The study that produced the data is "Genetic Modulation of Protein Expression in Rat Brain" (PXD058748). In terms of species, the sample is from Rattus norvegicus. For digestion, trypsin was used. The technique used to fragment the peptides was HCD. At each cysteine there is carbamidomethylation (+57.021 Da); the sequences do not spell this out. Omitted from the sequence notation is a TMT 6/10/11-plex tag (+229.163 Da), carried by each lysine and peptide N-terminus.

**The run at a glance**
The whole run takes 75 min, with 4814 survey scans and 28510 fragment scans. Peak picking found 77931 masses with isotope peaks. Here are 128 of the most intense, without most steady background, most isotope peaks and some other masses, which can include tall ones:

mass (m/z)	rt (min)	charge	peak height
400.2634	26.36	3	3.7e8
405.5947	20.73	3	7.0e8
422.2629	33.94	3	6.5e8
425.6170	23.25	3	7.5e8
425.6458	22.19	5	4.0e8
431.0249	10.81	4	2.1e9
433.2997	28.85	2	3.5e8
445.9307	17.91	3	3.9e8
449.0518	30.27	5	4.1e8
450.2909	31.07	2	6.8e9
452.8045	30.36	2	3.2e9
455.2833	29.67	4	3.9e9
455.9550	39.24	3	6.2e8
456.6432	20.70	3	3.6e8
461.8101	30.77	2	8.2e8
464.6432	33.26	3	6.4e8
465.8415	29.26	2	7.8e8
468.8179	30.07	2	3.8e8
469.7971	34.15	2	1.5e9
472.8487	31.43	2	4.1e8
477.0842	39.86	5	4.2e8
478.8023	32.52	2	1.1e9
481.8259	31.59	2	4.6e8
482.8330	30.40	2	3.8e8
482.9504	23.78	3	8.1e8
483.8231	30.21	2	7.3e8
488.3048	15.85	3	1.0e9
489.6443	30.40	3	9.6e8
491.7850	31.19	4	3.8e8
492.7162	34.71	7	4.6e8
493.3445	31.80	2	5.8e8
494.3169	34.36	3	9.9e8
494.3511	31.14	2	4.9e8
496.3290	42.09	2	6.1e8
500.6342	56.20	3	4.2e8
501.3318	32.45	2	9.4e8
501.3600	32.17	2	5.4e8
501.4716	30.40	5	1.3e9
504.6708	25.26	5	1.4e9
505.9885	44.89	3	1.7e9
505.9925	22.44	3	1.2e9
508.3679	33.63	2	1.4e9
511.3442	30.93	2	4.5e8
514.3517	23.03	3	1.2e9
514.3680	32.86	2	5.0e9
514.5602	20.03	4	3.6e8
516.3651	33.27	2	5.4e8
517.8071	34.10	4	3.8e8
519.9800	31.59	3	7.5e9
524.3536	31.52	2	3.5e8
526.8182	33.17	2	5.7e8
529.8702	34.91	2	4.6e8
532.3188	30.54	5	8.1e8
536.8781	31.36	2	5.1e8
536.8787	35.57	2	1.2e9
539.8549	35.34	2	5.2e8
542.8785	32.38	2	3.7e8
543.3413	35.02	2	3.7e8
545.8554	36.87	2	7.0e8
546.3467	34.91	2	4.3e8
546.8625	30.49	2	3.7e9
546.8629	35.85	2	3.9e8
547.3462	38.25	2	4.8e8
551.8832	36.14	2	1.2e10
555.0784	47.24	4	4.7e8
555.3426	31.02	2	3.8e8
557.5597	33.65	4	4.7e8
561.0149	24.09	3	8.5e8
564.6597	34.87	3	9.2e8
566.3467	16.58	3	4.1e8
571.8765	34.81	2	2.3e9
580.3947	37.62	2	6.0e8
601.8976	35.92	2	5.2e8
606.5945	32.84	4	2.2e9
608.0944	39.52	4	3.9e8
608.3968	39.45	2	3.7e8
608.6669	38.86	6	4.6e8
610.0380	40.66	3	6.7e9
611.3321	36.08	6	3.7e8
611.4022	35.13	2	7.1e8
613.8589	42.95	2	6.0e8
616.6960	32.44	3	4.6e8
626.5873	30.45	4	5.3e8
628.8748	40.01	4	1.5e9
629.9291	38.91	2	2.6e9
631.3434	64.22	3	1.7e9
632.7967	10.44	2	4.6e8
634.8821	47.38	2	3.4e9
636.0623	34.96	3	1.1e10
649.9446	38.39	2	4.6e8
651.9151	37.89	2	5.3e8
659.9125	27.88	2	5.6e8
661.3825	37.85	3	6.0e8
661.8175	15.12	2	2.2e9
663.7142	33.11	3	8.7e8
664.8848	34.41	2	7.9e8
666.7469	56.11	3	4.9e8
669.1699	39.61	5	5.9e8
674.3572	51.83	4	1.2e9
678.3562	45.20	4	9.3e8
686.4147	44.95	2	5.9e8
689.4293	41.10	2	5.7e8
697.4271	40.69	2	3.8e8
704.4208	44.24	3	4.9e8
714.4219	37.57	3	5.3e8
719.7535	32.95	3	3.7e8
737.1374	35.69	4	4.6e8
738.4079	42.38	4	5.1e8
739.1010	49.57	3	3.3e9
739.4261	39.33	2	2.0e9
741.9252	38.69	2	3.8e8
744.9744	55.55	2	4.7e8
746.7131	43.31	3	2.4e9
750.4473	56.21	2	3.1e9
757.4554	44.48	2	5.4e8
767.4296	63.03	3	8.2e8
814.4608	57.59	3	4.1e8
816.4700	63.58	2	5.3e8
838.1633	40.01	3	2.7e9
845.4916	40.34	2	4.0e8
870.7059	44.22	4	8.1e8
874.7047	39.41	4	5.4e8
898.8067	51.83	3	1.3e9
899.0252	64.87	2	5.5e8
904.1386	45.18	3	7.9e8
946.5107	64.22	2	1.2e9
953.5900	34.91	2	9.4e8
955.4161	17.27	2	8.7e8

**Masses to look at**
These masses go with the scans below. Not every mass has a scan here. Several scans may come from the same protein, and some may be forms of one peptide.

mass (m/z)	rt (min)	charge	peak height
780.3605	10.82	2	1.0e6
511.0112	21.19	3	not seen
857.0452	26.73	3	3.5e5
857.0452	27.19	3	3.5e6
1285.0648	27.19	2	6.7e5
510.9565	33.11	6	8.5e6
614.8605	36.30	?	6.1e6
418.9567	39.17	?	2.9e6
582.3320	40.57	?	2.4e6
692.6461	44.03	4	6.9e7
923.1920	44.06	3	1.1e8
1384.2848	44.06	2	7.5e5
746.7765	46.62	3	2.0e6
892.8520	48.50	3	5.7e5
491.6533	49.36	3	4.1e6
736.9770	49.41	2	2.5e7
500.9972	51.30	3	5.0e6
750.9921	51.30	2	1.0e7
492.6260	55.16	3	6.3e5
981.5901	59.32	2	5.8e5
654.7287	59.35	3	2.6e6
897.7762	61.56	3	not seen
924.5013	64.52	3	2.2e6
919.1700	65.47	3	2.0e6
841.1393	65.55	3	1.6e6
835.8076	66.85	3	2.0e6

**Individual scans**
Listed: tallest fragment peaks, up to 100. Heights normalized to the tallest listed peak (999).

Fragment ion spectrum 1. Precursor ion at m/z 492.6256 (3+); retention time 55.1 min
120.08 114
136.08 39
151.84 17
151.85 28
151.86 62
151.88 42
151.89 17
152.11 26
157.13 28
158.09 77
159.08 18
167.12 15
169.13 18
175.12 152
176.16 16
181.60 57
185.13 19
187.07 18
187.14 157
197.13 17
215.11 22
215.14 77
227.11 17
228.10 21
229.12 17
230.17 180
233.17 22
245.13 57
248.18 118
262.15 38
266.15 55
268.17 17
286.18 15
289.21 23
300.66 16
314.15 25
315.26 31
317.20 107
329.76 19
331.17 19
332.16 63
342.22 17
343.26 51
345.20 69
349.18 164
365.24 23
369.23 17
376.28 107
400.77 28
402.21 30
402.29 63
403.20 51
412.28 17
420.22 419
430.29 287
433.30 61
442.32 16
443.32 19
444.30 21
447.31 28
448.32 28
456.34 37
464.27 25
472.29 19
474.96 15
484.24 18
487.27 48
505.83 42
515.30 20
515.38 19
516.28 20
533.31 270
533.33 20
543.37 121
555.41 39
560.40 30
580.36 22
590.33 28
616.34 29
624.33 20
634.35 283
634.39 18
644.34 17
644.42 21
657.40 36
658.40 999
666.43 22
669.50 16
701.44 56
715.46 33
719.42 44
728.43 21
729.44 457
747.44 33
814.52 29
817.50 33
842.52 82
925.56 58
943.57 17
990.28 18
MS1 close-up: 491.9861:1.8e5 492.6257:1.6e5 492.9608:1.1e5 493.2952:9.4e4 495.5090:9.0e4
Fragment matches:
| m/z | ion |
|---|---|
| 157.13 | AL-CO internal |
| 158.09 | y1-NH3 |
| 159.08 | AS internal |
| 175.12 | y1 |
| 185.13 | AL internal |
| 187.07 | DA internal |
| 187.14 | LT-CO internal |
| 197.13 | LT-H2O internal |
| 215.14 | LT internal |
| 229.12 | LD internal |
| 230.17 | cleaved tag |
| 245.13 | y2-NH3 |
| 262.15 | y2 |
| 268.17 | ALT-H2O internal |
| 286.18 | ALT internal |
| 289.21 | a1 |
| 317.20 | b1 |
| 331.17 | y3-H2O |
| 332.16 | y3-NH3 |
| 349.18 | y3 |
| 402.21 | y4-H2O |
| 402.29 | a2 |
| 403.20 | y4-NH3 |
| 412.28 | b2-H2O |
| 420.22 | y4 |
| 430.29 | b2 |
| 515.30 | y5-H2O |
| 515.38 | a3 |
| 516.28 | y5-NH3 |
| 533.31 | y5 |
| 543.37 | b3 |
| 616.34 | y6-H2O |
| 634.35 | y6 |
| 658.40 | b4 |
| 701.44 | a5 |
| 729.44 | b5 |
| 747.44 | y7 |
| 814.52 | a6 |
| 842.52 | b6 |
| 925.56 | b7-H2O |
| 943.57 | b7 |
Potential peptides:
  SLLDALTLASSR, probability 99%
Protein: ATP-sensitive inward rectifier potassium channel 11 (Kcnj11, P70673)

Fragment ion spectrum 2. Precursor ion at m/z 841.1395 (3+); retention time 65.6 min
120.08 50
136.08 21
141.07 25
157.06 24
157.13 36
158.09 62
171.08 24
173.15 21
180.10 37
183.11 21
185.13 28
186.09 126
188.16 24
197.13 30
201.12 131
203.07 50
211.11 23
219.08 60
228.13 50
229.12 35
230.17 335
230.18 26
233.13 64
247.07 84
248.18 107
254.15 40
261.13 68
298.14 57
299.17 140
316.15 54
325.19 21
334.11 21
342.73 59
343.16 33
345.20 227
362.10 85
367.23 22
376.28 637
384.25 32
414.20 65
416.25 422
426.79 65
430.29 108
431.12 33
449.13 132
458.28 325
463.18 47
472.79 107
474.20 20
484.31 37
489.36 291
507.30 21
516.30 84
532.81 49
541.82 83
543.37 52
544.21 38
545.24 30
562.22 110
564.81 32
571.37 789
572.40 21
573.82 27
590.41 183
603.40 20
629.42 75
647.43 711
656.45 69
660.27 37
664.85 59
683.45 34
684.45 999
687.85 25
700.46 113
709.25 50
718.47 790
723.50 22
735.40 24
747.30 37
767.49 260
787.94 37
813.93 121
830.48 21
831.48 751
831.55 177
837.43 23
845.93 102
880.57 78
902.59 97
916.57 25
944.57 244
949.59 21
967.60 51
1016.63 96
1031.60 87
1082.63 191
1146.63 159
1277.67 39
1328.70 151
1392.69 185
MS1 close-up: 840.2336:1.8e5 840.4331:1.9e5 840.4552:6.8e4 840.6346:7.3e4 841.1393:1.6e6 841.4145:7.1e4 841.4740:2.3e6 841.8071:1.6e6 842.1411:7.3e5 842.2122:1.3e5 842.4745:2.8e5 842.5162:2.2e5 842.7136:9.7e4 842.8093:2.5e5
Fragment matches:
| m/z | ion |
|---|---|
| 157.13 | AI-CO internal |
| 158.09 | NA-CO internal |
| 183.11 | LS-H2O internal |
| 185.13 | AI internal |
| 186.09 | NA internal |
| 201.12 | LS internal |
| 203.07 | SD internal |
| 219.08 | DM-CO internal |
| 228.13 | IN internal |
| 229.12 | DI internal |
| 230.17 | cleaved tag |
| 233.13 | LM(ox)-CO internal |
| 247.07 | DM internal |
| 261.13 | LM(ox) internal |
| 298.14 | LSD-H2O internal |
| 299.17 | INA internal |
| 316.15 | LSD internal |
| 334.11 | SDM internal |
| 343.16 | DIN internal |
| 345.20 | b1 |
| 362.10 | DMD internal |
| 376.28 | y1 |
| 414.20 | DINA internal |
| 430.29 | a2 |
| 449.13 | SDMD internal |
| 458.28 | b2 |
| 463.18 | M(ox)LSD internal |
| 474.20 | MDIN internal |
| 489.36 | y2 |
| 543.37 | a3 |
| 571.37 | b3 |
| 572.40 | y3-H2O |
| 590.41 | y3 |
| 629.42 | y4-H2O |
| 647.43 | y4 |
| 656.45 | a4 |
| 684.45 | b4 |
| 700.46 | y5-H2O |
| 718.47 | y5 |
| 767.49 | b5-CH4SO |
| 831.48 | b5 |
| 831.55 | y6 |
| 880.57 | b6-CH4SO |
| 902.59 | y7 |
| 916.57 | a6 |
| 944.57 | b6 |
| 967.60 | b7-CH4SO |
| 1016.63 | y8 |
| 1031.60 | b7 |
| 1082.63 | b8-CH4SO |
| 1146.63 | b8 |
| 1277.67 | b9 |
| 1328.70 | b10-CH4SO |
| 1392.69 | b10 |
Potential peptides:
  DILLM(ox)LSDMDINAIAGTLK, probability 99%
Protein: Active breakpoint cluster region-related protein (Abr, A0A0G2JTR4)

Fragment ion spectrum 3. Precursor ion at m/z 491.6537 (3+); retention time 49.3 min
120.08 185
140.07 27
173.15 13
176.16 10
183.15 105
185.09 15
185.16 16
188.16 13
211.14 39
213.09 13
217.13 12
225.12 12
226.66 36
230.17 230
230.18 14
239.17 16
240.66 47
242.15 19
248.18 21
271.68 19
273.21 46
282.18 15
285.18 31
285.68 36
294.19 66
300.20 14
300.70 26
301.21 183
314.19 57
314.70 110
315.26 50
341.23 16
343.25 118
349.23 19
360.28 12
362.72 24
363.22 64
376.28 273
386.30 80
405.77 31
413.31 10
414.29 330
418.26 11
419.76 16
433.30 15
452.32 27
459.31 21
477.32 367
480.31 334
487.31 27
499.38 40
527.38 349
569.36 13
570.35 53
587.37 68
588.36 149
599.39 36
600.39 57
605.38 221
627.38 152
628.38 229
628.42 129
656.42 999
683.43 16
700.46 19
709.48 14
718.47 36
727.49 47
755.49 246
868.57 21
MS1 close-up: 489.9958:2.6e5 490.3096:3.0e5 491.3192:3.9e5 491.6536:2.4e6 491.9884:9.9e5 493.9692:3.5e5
Fragment matches:
| m/z | ion |
|---|---|
| 230.17 | cleaved tag |
| 239.17 | y2^2 |
| 242.15 | LQ internal |
| 273.21 | a1 |
| 294.19 | y3-H2O^2 |
| 301.21 | b1 |
| 376.28 | y1 |
| 386.30 | a2 |
| 414.29 | b2 |
| 459.31 | y2-H2O |
| 477.32 | y2 |
| 499.38 | a3 |
| 527.38 | b3 |
| 587.37 | y3-H2O |
| 588.36 | y3-NH3 |
| 605.38 | y3 |
| 628.42 | a4 |
| 656.42 | b4 |
| 700.46 | y4-H2O |
| 718.47 | y4 |
| 727.49 | a5 |
| 755.49 | b5 |
| 868.57 | b6 |
Potential peptides:
  AILEVLQTK, probability 99%
Protein: Triokinase/FMN cyclase (Tkfc, Q4KLZ6)

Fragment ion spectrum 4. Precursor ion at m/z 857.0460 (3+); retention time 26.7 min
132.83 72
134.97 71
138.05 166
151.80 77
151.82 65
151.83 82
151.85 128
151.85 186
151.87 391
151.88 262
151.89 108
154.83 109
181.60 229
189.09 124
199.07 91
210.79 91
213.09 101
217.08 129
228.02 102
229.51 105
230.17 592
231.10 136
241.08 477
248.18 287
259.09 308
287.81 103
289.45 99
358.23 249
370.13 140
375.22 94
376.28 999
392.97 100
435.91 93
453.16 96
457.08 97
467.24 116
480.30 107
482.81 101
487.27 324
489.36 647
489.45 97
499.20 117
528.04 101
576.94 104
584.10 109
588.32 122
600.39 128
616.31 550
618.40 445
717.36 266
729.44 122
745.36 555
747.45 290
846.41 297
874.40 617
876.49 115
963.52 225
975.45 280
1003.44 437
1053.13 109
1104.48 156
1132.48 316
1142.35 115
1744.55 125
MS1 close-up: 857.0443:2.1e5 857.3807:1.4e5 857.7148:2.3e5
Fragment matches:
| m/z | ion |
|---|---|
| 189.09 | SE-CO internal |
| 199.07 | SE-H2O internal |
| 217.08 | SE internal |
| 230.17 | cleaved tag |
| 231.10 | EE-CO internal |
| 241.08 | EE-H2O internal |
| 259.09 | EE internal |
| 358.23 | b2 |
| 376.28 | y1 |
| 487.27 | b3 |
| 489.36 | y2 |
| 588.32 | a4 |
| 600.39 | y3-H2O |
| 616.31 | b4 |
| 618.40 | y3 |
| 717.36 | a5 |
| 729.44 | y4-H2O |
| 745.36 | b5 |
| 747.45 | y4 |
| 846.41 | a6 |
| 874.40 | b6 |
| 876.49 | y5 |
| 963.52 | y6 |
| 975.45 | a7 |
| 1003.44 | b7 |
| 1132.48 | b8 |
Potential peptides:
  GAEEEEEEEDDDSEEEIK, probability 99%
Protein: Dematin actin binding protein (Dmtn, A0A8I6AT61)

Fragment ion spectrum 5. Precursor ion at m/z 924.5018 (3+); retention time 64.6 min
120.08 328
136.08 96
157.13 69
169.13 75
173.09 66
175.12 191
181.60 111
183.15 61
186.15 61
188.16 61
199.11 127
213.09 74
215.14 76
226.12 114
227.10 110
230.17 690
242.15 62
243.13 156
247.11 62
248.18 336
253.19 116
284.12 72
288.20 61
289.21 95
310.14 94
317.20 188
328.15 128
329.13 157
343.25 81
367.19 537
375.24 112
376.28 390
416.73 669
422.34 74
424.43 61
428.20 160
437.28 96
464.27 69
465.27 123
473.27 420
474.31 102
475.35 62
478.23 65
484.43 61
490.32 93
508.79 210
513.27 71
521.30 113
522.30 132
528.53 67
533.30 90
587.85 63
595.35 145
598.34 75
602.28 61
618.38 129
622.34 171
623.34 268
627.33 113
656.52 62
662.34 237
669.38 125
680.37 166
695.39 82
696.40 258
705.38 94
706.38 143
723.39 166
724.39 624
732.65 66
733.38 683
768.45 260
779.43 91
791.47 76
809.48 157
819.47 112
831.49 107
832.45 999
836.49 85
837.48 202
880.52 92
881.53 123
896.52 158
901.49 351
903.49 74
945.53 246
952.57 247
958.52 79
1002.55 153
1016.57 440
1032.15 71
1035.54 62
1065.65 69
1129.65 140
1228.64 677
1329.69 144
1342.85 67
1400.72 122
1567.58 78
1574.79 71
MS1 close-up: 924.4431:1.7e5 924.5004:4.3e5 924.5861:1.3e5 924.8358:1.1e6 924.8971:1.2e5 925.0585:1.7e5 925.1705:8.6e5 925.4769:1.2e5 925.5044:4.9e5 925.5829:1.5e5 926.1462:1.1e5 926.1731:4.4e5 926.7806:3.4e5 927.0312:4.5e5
Fragment matches:
| m/z | ion |
|---|---|
| 175.12 | y1 |
| 230.17 | cleaved tag |
| 288.20 | y2 |
| 310.14 | TPE-H2O internal |
| 328.15 | TPE internal |
| 329.13 | PAC internal |
| 375.24 | y3 |
| 428.20 | PACV internal |
| 474.31 | y4 |
| 533.30 | b3 |
| 598.34 | b4-CH4SO |
| 662.34 | b4 |
| 669.38 | b5-CH4SO |
| 705.38 | a5 |
| 733.38 | b5 |
| 768.45 | b6-CH4SO |
| 832.45 | b6 |
| 881.53 | b7-CH4SO |
| 901.49 | y8 |
| 945.53 | b7 |
| 952.57 | b8-CH4SO |
| 1002.55 | y9 |
| 1016.57 | b8 |
| 1065.65 | b9-CH4SO |
| 1129.65 | b9 |
| 1228.64 | y11 |
| 1329.69 | y12 |
| 1400.72 | y13 |
Potential peptides:
  M(ox)GVEAVLALLEATPETPACVVSLR, probability 99%
Protein: ATP-dependent 6-phosphofructokinase, platelet type (Pfkp, P47860)

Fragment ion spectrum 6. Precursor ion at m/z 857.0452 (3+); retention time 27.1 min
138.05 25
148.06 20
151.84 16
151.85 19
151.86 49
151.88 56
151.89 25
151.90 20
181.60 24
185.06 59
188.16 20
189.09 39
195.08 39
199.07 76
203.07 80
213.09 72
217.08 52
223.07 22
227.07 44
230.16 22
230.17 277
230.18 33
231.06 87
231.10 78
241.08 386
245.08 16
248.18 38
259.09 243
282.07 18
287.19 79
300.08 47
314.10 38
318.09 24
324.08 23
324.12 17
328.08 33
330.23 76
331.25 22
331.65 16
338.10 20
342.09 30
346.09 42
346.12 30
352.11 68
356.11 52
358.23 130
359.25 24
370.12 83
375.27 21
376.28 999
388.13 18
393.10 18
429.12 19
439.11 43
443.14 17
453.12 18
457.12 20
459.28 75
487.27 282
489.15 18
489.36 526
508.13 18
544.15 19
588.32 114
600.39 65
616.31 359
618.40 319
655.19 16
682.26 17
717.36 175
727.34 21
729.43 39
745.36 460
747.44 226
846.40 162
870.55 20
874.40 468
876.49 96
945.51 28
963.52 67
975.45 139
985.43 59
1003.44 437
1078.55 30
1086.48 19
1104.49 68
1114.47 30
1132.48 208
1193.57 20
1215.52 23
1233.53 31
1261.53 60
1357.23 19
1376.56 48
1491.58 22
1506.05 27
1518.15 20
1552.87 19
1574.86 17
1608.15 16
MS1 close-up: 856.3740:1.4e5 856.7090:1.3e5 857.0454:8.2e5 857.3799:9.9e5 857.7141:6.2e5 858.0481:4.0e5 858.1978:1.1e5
The same precursor as scan 4 and at about the same time. The peaks in common include that scan's b7, b8, y1, y2, y3, y4, y5 and y6.
Fragment matches:
| m/z | ion |
|---|---|
| 185.06 | DS-H2O internal |
| 189.09 | SE-CO internal |
| 199.07 | SE-H2O internal |
| 203.07 | DS internal |
| 217.08 | SE internal |
| 227.07 | ED-H2O internal |
| 230.17 | cleaved tag |
| 231.06 | DD internal |
| 231.10 | EE-CO internal |
| 241.08 | EE-H2O internal |
| 245.08 | ED internal |
| 259.09 | EE internal |
| 287.19 | b1 |
| 300.08 | DDS-H2O internal |
| 318.09 | DDS internal |
| 330.23 | a2 |
| 346.09 | DDD internal |
| 346.12 | SEE internal |
| 358.23 | b2 |
| 359.25 | y1-NH3 |
| 370.12 | EEE-H2O internal |
| 376.28 | y1 |
| 388.13 | EEE internal |
| 459.28 | a3 |
| 487.27 | b3 |
| 489.15 | EEDD internal |
| 489.36 | y2 |
| 588.32 | a4 |
| 600.39 | y3-H2O |
| 616.31 | b4 |
| 618.40 | y3 |
| 717.36 | a5 |
| 727.34 | b5-H2O |
| 729.43 | y4-H2O |
| 745.36 | b5 |
| 747.44 | y4 |
| 846.40 | a6 |
| 874.40 | b6 |
| 876.49 | y5 |
| 945.51 | y6-H2O |
| 963.52 | y6 |
| 975.45 | a7 |
| 985.43 | b7-H2O |
| 1003.44 | b7 |
| 1078.55 | y7 |
| 1104.49 | a8 |
| 1114.47 | b8-H2O |
| 1132.48 | b8 |
| 1193.57 | y8 |
| 1233.53 | a9 |
| 1261.53 | b9 |
| 1376.56 | b10 |
| 1491.58 | b11 |
Potential peptides:
  GAEEEEEEEDDDSEEEIK, probability 99%
Protein: Dematin actin binding protein (Dmtn, A0A8I6AT61)

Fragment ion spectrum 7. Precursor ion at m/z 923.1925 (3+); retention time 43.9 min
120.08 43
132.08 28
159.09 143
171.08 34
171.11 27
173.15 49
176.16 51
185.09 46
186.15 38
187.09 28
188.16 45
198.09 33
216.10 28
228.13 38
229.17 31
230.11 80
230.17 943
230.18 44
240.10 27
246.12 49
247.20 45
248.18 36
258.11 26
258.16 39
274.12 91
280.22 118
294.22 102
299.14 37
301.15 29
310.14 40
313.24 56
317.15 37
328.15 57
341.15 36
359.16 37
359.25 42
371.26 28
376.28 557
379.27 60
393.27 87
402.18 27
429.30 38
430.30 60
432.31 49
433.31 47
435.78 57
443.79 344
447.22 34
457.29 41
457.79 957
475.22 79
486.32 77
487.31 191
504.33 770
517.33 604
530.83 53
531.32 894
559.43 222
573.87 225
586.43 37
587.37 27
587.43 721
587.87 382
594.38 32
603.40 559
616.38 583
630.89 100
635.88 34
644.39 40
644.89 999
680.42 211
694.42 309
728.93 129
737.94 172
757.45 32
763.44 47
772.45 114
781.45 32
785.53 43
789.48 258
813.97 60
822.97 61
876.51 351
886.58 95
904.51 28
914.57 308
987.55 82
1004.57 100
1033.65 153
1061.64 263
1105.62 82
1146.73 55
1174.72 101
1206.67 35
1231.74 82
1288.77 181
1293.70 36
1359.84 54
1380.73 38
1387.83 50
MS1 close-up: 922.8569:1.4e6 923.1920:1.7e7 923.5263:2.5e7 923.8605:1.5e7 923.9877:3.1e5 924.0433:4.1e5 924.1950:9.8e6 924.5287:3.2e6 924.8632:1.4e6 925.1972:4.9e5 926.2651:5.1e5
Fragment matches:
| m/z | ion |
|---|---|
| 120.08 | immonium F |
| 159.09 | immonium W |
| 171.11 | IG internal |
| 198.09 | QS-H2O internal |
| 216.10 | QS internal |
| 228.13 | VQ internal |
| 230.11 | TQ internal |
| 230.17 | cleaved tag |
| 246.12 | SW-CO internal |
| 274.12 | SW internal |
| 294.22 | b1^2 |
| 299.14 | TQS-H2O internal |
| 301.15 | GGVS internal |
| 310.14 | PTE-H2O internal |
| 317.15 | TQS internal |
| 328.15 | PTE internal |
| 359.25 | y1-NH3 |
| 376.28 | y1 |
| 393.27 | b3^2 |
| 402.18 | QSW internal |
| 447.22 | EFIG internal |
| 457.79 | b4^2 |
| 475.22 | PTEF internal |
| 486.32 | y2-H2O |
| 487.31 | y2-NH3 |
| 504.33 | y2 |
| 531.32 | b5^2 |
| 559.43 | a1 |
| 587.43 | b1 |
| 587.87 | b6^2 |
| 603.40 | y3 |
| 616.38 | b7^2 |
| 635.88 | b8-H2O^2 |
| 644.89 | b8^2 |
| 694.42 | b9^2 |
| 728.93 | b10-H2O^2 |
| 737.94 | b10^2 |
| 772.45 | y4-NH3 |
| 781.45 | b11^2 |
| 785.53 | b3 |
| 789.48 | y4 |
| 822.97 | b12-H2O^2 |
| 876.51 | y5 |
| 886.58 | a4 |
| 914.57 | b4 |
| 987.55 | y6-NH3 |
| 1004.57 | y6 |
| 1033.65 | a5 |
| 1061.64 | b5 |
| 1105.62 | y7 |
| 1146.73 | a6 |
| 1174.72 | b6 |
| 1206.67 | y8 |
| 1231.74 | b7 |
| 1288.77 | b8 |
| 1293.70 | y9 |
| 1359.84 | a9 |
| 1380.73 | y10 |
| 1387.83 | b9 |
Potential peptides:
  KPTEFIGGVSSTTQSWVQK, probability 99%
Protein: Erythrocyte membrane protein band 4.1-like 3 (Epb41l3, A6KF70)

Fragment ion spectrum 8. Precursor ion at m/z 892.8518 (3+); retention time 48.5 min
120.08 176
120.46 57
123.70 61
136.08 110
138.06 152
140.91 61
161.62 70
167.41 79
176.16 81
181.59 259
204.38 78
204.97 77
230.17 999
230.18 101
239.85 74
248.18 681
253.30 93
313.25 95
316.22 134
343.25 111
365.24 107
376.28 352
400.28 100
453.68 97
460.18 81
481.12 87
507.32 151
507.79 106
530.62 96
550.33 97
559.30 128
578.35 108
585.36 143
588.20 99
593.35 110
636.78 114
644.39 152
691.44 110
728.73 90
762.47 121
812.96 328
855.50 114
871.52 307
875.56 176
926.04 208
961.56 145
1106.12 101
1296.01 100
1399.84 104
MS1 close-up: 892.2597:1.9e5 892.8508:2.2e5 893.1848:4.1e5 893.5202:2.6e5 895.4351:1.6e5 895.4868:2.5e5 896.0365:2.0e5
Fragment matches:
| m/z | ion |
|---|---|
| 230.17 | cleaved tag |
| 316.22 | a1 |
| 376.28 | y1 |
| 507.32 | y2 |
| 559.30 | b3 |
| 578.35 | y3 |
| 691.44 | y4 |
| 762.47 | y5 |
| 871.52 | precursor-CH4SO^3 |
| 875.56 | y6 |
Potential peptides:
  NNTLM(ox)GKPTEGALIALAMK, probability 90%
Protein: Calcium-transporting ATPase type 2C member 1 (Atp2c1, Q64566)

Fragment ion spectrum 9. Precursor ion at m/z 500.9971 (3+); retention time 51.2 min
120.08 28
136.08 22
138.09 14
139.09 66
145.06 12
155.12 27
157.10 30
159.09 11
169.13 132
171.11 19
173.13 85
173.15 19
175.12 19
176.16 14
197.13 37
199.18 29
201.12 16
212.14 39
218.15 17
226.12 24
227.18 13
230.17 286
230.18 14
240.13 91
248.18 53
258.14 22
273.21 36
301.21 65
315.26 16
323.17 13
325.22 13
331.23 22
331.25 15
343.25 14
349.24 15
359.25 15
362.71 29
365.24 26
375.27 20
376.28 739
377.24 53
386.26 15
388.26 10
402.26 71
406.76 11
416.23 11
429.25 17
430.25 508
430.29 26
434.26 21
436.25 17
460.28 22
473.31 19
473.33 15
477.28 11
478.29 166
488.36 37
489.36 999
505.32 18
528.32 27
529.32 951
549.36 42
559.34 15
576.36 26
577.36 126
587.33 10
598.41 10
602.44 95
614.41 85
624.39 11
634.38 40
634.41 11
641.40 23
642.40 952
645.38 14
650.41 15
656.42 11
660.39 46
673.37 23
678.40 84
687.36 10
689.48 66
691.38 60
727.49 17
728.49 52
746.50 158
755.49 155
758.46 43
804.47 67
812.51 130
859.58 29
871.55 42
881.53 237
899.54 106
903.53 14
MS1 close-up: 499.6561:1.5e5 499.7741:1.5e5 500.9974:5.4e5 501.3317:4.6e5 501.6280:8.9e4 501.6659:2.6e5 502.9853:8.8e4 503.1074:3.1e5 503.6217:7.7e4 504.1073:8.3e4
Fragment matches:
| m/z | ion |
|---|---|
| 145.06 | GS internal |
| 171.11 | LG internal |
| 173.13 | SI-CO internal |
| 199.18 | IL-CO internal |
| 201.12 | SI internal |
| 227.18 | IL internal |
| 230.17 | cleaved tag |
| 240.13 | LGS-H2O internal |
| 258.14 | LGS internal |
| 273.21 | a1 |
| 301.21 | b1 |
| 359.25 | y1-NH3 |
| 365.24 | y5-NH3^2 |
| 376.28 | y1 |
| 402.26 | a2 |
| 430.25 | b2 |
| 489.36 | y2 |
| 529.32 | b3 |
| 602.44 | y3 |
| 614.41 | a4 |
| 624.39 | b4-H2O |
| 642.40 | b4 |
| 689.48 | y4 |
| 727.49 | a5 |
| 728.49 | y5-H2O |
| 746.50 | y5 |
| 755.49 | b5 |
| 812.51 | b6 |
| 859.58 | y6 |
| 871.55 | a7 |
| 881.53 | b7-H2O |
| 899.54 | b7 |
Potential peptides:
  AEVILGSIIK, probability 99%
Protein: Voltage-gated potassium channel subunit beta-1 (Kcnab1, P63144)

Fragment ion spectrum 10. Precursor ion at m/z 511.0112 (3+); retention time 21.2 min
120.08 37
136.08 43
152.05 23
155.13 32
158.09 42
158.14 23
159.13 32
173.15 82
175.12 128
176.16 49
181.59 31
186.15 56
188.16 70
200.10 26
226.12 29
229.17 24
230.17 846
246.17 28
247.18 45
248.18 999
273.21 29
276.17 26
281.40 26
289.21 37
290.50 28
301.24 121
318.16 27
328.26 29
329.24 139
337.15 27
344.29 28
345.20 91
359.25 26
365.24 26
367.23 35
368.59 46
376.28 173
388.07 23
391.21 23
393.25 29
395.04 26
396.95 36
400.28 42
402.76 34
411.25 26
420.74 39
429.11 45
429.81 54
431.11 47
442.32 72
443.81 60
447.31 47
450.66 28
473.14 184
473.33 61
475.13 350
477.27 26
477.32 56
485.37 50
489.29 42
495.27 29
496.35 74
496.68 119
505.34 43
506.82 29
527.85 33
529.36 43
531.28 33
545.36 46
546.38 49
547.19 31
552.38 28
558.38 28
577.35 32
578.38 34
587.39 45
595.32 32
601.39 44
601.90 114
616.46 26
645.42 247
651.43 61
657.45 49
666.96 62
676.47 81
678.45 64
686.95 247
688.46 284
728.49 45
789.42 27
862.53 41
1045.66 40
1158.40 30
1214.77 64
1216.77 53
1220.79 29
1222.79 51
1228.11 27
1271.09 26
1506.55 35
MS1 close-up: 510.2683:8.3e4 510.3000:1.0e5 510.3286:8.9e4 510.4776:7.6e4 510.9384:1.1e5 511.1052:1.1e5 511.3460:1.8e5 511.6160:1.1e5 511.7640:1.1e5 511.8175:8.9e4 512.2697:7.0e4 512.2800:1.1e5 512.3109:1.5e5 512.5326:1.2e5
Fragment matches:
| m/z | ion |
|---|---|
| 230.17 | cleaved tag |
| 301.24 | a1 |
| 329.24 | b1 |
| 359.25 | y1-NH3 |
| 376.28 | y1 |
| 442.32 | b2 |
| 443.81 | b4^2 |
| 477.32 | y2 |
| 527.85 | b6^2 |
| 529.36 | b3 |
| 545.36 | y6^2 |
| 578.38 | b7^2 |
| 601.90 | y7^2 |
| 645.42 | y4 |
Potential peptides:
  VISKPATK, probability 95%
Protein: Coiled-coil domain-containing protein 8 (Ccdc8, P62521)

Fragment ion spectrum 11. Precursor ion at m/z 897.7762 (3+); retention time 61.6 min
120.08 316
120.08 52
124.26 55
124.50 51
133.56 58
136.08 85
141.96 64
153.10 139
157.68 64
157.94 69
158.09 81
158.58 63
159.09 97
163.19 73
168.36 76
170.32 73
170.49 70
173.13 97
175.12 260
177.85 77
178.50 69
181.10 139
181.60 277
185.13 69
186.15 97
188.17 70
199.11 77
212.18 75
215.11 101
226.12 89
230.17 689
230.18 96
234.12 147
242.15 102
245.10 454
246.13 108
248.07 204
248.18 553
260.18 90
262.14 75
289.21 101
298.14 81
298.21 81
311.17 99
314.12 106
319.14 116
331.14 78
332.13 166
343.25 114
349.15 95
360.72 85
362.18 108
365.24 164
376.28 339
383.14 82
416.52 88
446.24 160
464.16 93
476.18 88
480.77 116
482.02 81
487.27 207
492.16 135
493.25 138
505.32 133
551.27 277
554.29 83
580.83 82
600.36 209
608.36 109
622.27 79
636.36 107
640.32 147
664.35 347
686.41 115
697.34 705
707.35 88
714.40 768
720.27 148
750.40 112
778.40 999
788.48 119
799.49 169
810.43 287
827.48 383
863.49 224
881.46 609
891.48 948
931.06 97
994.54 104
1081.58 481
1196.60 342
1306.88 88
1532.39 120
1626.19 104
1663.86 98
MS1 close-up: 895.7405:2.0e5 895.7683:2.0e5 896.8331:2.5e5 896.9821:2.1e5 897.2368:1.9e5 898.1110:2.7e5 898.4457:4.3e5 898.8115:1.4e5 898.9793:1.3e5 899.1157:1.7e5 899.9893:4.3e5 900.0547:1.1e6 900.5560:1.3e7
Fragment matches:
| m/z | ion |
|---|---|
| 120.08 | immonium F |
| 158.09 | y1-NH3 |
| 175.12 | y1 |
| 215.11 | y2-NH3 |
| 230.17 | cleaved tag |
| 242.15 | ALG internal |
| 289.21 | a1 |
| 298.21 | IAL internal |
| 314.12 | PM(ox)S-H2O internal |
| 319.14 | GFN internal |
| 332.13 | PM(ox)S internal |
| 362.18 | y3-NH3 |
| 476.18 | SCLD internal |
| 487.27 | b3-CH4SO |
| 492.16 | PM(ox)SC internal |
| 493.25 | y4 |
| 551.27 | b3 |
| 600.36 | b4-CH4SO |
| 636.36 | a4 |
| 640.32 | y5 |
| 664.35 | b4 |
| 697.34 | y6 |
| 714.40 | b5-CH4SO |
| 720.27 | PM(ox)SCLD internal |
| 750.40 | a5 |
| 778.40 | b5 |
| 810.43 | y7 |
| 827.48 | b6-CH4SO |
| 863.49 | a6 |
| 881.46 | y8 |
| 891.48 | b6 |
| 994.54 | y9 |
| 1081.58 | y10 |
| 1196.60 | y11 |
Potential peptides:
  SM(ox)SINLPM(ox)SCLDSIALGFNFGR, probability 99%
Protein: Microtubule-associated protein 2 (Map2, P15146)

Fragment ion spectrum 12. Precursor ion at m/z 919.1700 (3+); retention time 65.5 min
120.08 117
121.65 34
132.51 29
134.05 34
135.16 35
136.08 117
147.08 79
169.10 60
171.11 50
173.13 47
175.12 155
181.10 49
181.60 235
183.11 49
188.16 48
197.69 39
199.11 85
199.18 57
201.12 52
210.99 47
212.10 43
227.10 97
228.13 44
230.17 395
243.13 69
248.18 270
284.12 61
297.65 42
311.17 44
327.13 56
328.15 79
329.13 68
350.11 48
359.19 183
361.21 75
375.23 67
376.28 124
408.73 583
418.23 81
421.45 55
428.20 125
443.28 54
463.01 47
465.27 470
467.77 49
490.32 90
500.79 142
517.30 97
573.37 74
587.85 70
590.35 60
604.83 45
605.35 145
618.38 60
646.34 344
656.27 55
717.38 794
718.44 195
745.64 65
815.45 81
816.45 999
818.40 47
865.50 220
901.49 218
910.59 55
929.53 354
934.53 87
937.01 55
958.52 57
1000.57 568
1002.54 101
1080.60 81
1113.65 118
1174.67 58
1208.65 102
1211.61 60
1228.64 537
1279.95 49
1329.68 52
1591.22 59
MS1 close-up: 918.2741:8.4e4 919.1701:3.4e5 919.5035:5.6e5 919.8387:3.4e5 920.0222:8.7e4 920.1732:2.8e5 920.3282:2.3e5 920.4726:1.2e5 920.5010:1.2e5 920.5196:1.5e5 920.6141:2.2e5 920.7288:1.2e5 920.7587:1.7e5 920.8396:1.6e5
Relative to scan 5, this peptide measures about 16.00 Da lighter. The peaks in common include that scan's y1, y3, y8, y9, y11 and y12. Moved by the same mass: scan 5's b3 to 517.30, b4 to 646.34, b5 to 717.38, b6 to 816.45, b7 to 929.53.
Fragment matches:
| m/z | ion |
|---|---|
| 169.10 | PA internal |
| 171.11 | AV internal |
| 173.13 | SL-CO internal |
| 175.12 | y1 |
| 181.10 | TP-H2O internal |
| 183.11 | SL-H2O internal |
| 199.11 | TP internal |
| 201.12 | SL internal |
| 227.10 | PE internal |
| 230.17 | cleaved tag |
| 243.13 | LE internal |
| 328.15 | TPE internal |
| 329.13 | PAC internal |
| 361.21 | b1 |
| 375.23 | y3 |
| 418.23 | b2 |
| 428.20 | PACV internal |
| 517.30 | b3 |
| 573.37 | y5 |
| 646.34 | b4 |
| 656.27 | PETPAC internal |
| 717.38 | b5 |
| 816.45 | b6 |
| 901.49 | y8 |
| 929.53 | b7 |
| 1000.57 | b8 |
| 1002.54 | y9 |
| 1113.65 | b9 |
| 1211.61 | y11-NH3 |
| 1228.64 | y11 |
| 1329.68 | y12 |
Potential peptides:
  MGVEAVLALLEATPETPACVVSLR, probability 99%
Protein: ATP-dependent 6-phosphofructokinase, platelet type (Pfkp, P47860)

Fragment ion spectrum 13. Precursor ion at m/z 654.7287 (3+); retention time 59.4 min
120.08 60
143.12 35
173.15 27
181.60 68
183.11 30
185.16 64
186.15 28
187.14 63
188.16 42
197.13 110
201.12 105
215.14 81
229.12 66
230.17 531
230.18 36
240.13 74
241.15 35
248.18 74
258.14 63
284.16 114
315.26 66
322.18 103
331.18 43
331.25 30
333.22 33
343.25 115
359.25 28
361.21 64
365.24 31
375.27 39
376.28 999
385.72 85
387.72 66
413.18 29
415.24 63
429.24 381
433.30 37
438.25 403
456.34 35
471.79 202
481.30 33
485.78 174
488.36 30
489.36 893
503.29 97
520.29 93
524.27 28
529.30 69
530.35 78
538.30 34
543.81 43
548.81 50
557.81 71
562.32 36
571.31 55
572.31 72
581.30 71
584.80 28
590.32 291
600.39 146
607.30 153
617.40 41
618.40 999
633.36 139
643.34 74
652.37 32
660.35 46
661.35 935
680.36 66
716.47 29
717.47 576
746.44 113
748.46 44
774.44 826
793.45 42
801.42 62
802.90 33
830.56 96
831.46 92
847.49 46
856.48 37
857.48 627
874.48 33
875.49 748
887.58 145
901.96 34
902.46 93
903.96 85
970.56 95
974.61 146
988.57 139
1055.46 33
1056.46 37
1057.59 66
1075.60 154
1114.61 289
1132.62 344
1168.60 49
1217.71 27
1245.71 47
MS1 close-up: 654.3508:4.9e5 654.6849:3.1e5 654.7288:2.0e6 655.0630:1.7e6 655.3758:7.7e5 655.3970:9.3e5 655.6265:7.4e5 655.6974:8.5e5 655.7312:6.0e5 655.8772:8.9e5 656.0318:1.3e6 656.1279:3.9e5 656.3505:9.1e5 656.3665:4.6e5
Fragment matches:
| m/z | ion |
|---|---|
| 183.11 | LS-H2O internal |
| 187.14 | LT-CO internal |
| 197.13 | LT-H2O internal |
| 201.12 | LS internal |
| 215.14 | LT internal |
| 229.12 | VE internal |
| 230.17 | cleaved tag |
| 240.13 | LSG-H2O internal |
| 258.14 | LSG internal |
| 315.26 | a1 |
| 343.25 | b1 |
| 359.25 | y1-NH3 |
| 376.28 | y1 |
| 489.36 | y2 |
| 503.29 | b2 |
| 562.32 | a3 |
| 572.31 | b3-H2O |
| 590.32 | b3 |
| 600.39 | y3-H2O |
| 618.40 | y3 |
| 633.36 | a4 |
| 643.34 | b4-H2O |
| 661.35 | b4 |
| 717.47 | y4 |
| 746.44 | a5 |
| 774.44 | b5 |
| 830.56 | y5 |
| 847.49 | a6 |
| 857.48 | b6-H2O |
| 875.49 | b6 |
| 887.58 | y6 |
| 970.56 | b7-H2O |
| 974.61 | y7 |
| 988.57 | b7 |
| 1057.59 | b8-H2O |
| 1075.60 | b8 |
| 1114.61 | b9-H2O |
| 1132.62 | b9 |
| 1217.71 | a10 |
| 1245.71 | b10 |
Potential peptides:
  LCSALTLSGLVEIK, probability 99%
Protein: Anamorsin (Ciapin1, Q5XID1)

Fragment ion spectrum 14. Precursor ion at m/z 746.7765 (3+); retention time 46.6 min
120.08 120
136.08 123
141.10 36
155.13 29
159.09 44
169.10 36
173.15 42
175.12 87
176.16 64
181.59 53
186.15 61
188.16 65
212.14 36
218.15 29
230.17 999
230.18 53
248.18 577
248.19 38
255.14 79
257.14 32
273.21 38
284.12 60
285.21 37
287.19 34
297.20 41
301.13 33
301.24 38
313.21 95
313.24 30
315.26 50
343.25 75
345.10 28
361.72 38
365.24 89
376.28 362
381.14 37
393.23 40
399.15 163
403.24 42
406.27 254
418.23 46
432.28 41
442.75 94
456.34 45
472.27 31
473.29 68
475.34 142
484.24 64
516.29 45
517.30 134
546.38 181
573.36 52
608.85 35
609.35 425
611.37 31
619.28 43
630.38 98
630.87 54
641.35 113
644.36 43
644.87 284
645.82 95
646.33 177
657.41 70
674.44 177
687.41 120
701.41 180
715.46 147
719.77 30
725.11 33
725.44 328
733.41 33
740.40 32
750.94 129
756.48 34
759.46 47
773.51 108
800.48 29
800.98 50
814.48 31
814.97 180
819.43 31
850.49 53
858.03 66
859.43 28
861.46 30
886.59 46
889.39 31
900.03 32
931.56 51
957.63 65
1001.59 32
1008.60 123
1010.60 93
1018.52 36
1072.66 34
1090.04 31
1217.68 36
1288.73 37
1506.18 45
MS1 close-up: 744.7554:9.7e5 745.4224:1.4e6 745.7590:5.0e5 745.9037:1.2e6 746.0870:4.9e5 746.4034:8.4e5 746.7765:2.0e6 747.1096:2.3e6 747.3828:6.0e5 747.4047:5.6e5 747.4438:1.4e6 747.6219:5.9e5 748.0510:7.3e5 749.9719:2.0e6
Fragment matches:
| m/z | ion |
|---|---|
| 120.08 | immonium F |
| 230.17 | cleaved tag |
| 376.28 | y1 |
| 475.34 | y2 |
| 517.30 | b3-CH4SO |
| 546.38 | y3 |
| 630.38 | b4-CH4SO |
| 641.35 | b7^2 |
| 657.41 | y4-NH3 |
| 674.44 | y4 |
| 715.46 | y9^2 |
| 725.44 | precursor-CH4SO^3 |
| 733.41 | b9^2 |
| 756.48 | y5-NH3 |
| 773.51 | y5 |
| 858.03 | y12^2 |
| 886.59 | y6 |
| 931.56 | y13^2 |
| 957.63 | y7 |
| 1072.66 | y8 |
| 1288.73 | b8-CH4SO |
Potential peptides:
  M(ox)FGIDKDAIVQAVK, probability 99%
Protein: Transketolase (Tkt, P50137)

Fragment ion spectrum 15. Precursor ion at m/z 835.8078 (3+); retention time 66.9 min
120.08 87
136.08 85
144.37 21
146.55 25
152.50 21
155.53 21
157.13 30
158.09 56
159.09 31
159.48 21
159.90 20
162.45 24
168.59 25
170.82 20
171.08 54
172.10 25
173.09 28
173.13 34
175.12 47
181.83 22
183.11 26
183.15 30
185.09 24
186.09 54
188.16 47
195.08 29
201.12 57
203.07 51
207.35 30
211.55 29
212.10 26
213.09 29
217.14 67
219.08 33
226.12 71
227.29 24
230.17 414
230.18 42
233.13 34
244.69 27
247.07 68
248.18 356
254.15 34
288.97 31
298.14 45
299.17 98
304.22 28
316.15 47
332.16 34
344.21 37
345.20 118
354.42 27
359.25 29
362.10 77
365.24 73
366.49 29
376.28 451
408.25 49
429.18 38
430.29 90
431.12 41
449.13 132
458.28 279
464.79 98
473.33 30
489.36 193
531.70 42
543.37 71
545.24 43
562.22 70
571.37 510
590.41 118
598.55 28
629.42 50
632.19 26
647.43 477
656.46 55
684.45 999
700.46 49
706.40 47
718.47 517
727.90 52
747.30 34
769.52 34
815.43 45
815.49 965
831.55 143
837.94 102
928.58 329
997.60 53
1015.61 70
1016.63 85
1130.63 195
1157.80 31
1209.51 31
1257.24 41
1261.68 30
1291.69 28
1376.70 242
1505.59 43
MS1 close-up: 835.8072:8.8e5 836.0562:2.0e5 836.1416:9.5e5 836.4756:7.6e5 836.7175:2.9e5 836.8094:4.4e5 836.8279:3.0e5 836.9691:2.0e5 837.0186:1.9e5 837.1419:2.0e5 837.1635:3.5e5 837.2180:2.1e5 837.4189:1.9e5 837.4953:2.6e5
Relative to scan 2, the neutral mass is about 16.00 Da lighter. The peaks in common include scan 2's b4, y1, y2, y3, y4, y5, y6 and y8. Moved by the same mass: that scan's b5 to 815.49, b6 to 928.58, b7 to 1015.61, b8 to 1130.63, b9 to 1261.68.
Fragment matches:
| m/z | ion |
|---|---|
| 158.09 | NA-CO internal |
| 173.13 | LS-CO internal |
| 183.11 | LS-H2O internal |
| 186.09 | NA internal |
| 201.12 | LS internal |
| 203.07 | SD internal |
| 219.08 | DM-CO internal |
| 230.17 | cleaved tag |
| 247.07 | DM internal |
| 298.14 | LSD-H2O internal |
| 299.17 | INA internal |
| 316.15 | LSD internal |
| 332.16 | MLS internal |
| 345.20 | b1 |
| 359.25 | y1-NH3 |
| 362.10 | DMD internal |
| 376.28 | y1 |
| 430.29 | a2 |
| 449.13 | SDMD internal |
| 458.28 | b2 |
| 489.36 | y2 |
| 543.37 | a3 |
| 571.37 | b3 |
| 590.41 | y3 |
| 629.42 | y4-H2O |
| 647.43 | y4 |
| 656.46 | a4 |
| 684.45 | b4 |
| 700.46 | y5-H2O |
| 718.47 | y5 |
| 815.49 | b5 |
| 831.55 | y6 |
| 928.58 | b6 |
| 997.60 | b7-H2O |
| 1015.61 | b7 |
| 1016.63 | y8 |
| 1130.63 | b8 |
| 1261.68 | b9 |
| 1376.70 | b10 |
Potential peptides:
  DILLMLSDMDINAIAGTLK, probability 99%
Protein: Active breakpoint cluster region-related protein (Abr, A0A0G2JTR4)

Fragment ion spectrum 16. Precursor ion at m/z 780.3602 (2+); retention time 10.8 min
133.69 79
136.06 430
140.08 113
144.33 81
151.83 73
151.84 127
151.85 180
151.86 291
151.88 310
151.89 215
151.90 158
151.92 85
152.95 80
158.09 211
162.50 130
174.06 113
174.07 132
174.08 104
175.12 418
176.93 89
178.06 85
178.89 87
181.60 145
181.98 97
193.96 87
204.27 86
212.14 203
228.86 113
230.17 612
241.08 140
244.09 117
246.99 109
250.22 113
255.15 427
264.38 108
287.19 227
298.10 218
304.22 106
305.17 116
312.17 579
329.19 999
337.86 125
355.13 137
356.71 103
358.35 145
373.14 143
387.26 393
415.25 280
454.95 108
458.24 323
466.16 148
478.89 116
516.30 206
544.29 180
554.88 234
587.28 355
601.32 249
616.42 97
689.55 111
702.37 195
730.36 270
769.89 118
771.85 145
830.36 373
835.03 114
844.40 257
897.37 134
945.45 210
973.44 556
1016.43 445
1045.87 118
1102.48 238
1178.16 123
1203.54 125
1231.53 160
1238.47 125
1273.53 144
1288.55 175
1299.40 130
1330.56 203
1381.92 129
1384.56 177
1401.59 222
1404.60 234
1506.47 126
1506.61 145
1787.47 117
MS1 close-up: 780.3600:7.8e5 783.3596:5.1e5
Fragment matches:
| m/z | ion |
|---|---|
| 158.09 | y1-NH3 |
| 175.12 | y1 |
| 230.17 | cleaved tag |
| 244.09 | GEG internal |
| 255.15 | y2-NH3 |
| 287.19 | b1 |
| 312.17 | y3-NH3 |
| 329.19 | y3 |
| 373.14 | EGEG internal |
| 387.26 | a2 |
| 415.25 | b2 |
| 458.24 | y4 |
| 516.30 | a3 |
| 544.29 | b3 |
| 587.28 | y5 |
| 601.32 | b4 |
| 702.37 | a5 |
| 730.36 | b5 |
| 771.85 | precursor-NH3^2 |
| 830.36 | y8 |
| 844.40 | b7 |
| 945.45 | a8 |
| 973.44 | b8 |
| 1016.43 | y10 |
| 1102.48 | b9 |
| 1203.54 | a10 |
| 1231.53 | b10 |
| 1273.53 | y12 |
| 1288.55 | b11 |
Potential peptides:
  GQEGEGGEEEGPR, probability 99%
Protein: F-box/WD repeat-containing protein 4 (Fbxw4, D4A2V7)

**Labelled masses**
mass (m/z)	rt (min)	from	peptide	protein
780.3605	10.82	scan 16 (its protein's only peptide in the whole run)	GQEGEGGEEEGPR	Fbxw4 (rests on one peptide)
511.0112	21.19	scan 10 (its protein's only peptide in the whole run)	VISKPATK	Ccdc8 (rests on one peptide)
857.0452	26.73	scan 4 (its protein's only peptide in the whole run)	GAEEEEEEEDDDSEEEIK	Dmtn (rests on one peptide)
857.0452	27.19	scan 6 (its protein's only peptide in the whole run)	GAEEEEEEEDDDSEEEIK	Dmtn (rests on one peptide)
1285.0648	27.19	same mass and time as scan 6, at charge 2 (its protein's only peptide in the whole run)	GAEEEEEEEDDDSEEEIK	Dmtn (rests on one peptide)
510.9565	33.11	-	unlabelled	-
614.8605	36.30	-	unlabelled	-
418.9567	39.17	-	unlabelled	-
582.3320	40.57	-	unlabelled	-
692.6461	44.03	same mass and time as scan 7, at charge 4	KPTEFIGGVSSTTQSWVQK	Epb41l3
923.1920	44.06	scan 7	KPTEFIGGVSSTTQSWVQK	Epb41l3
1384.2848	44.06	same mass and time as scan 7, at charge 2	KPTEFIGGVSSTTQSWVQK	Epb41l3
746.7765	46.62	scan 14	M(ox)FGIDKDAIVQAVK	Tkt
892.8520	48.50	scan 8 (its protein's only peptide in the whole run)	NNTLM(ox)GKPTEGALIALAMK	Atp2c1 (rests on one peptide)
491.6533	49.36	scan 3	AILEVLQTK	Tkfc
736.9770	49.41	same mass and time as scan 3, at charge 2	AILEVLQTK	Tkfc
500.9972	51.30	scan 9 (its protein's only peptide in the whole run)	AEVILGSIIK	Kcnab1 (rests on one peptide)
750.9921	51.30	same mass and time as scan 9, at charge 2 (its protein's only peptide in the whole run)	AEVILGSIIK	Kcnab1 (rests on one peptide)
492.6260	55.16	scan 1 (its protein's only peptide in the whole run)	SLLDALTLASSR	Kcnj11 (rests on one peptide)
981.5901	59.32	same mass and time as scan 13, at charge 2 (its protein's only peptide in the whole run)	LCSALTLSGLVEIK	Ciapin1 (rests on one peptide)
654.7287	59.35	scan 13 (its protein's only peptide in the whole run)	LCSALTLSGLVEIK	Ciapin1 (rests on one peptide)
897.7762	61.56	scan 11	SM(ox)SINLPM(ox)SCLDSIALGFNFGR	Map2
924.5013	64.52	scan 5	M(ox)GVEAVLALLEATPETPACVVSLR	Pfkp
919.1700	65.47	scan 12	MGVEAVLALLEATPETPACVVSLR	Pfkp
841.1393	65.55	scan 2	DILLM(ox)LSDMDINAIAGTLK	Abr
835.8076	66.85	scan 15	DILLMLSDMDINAIAGTLK	Abr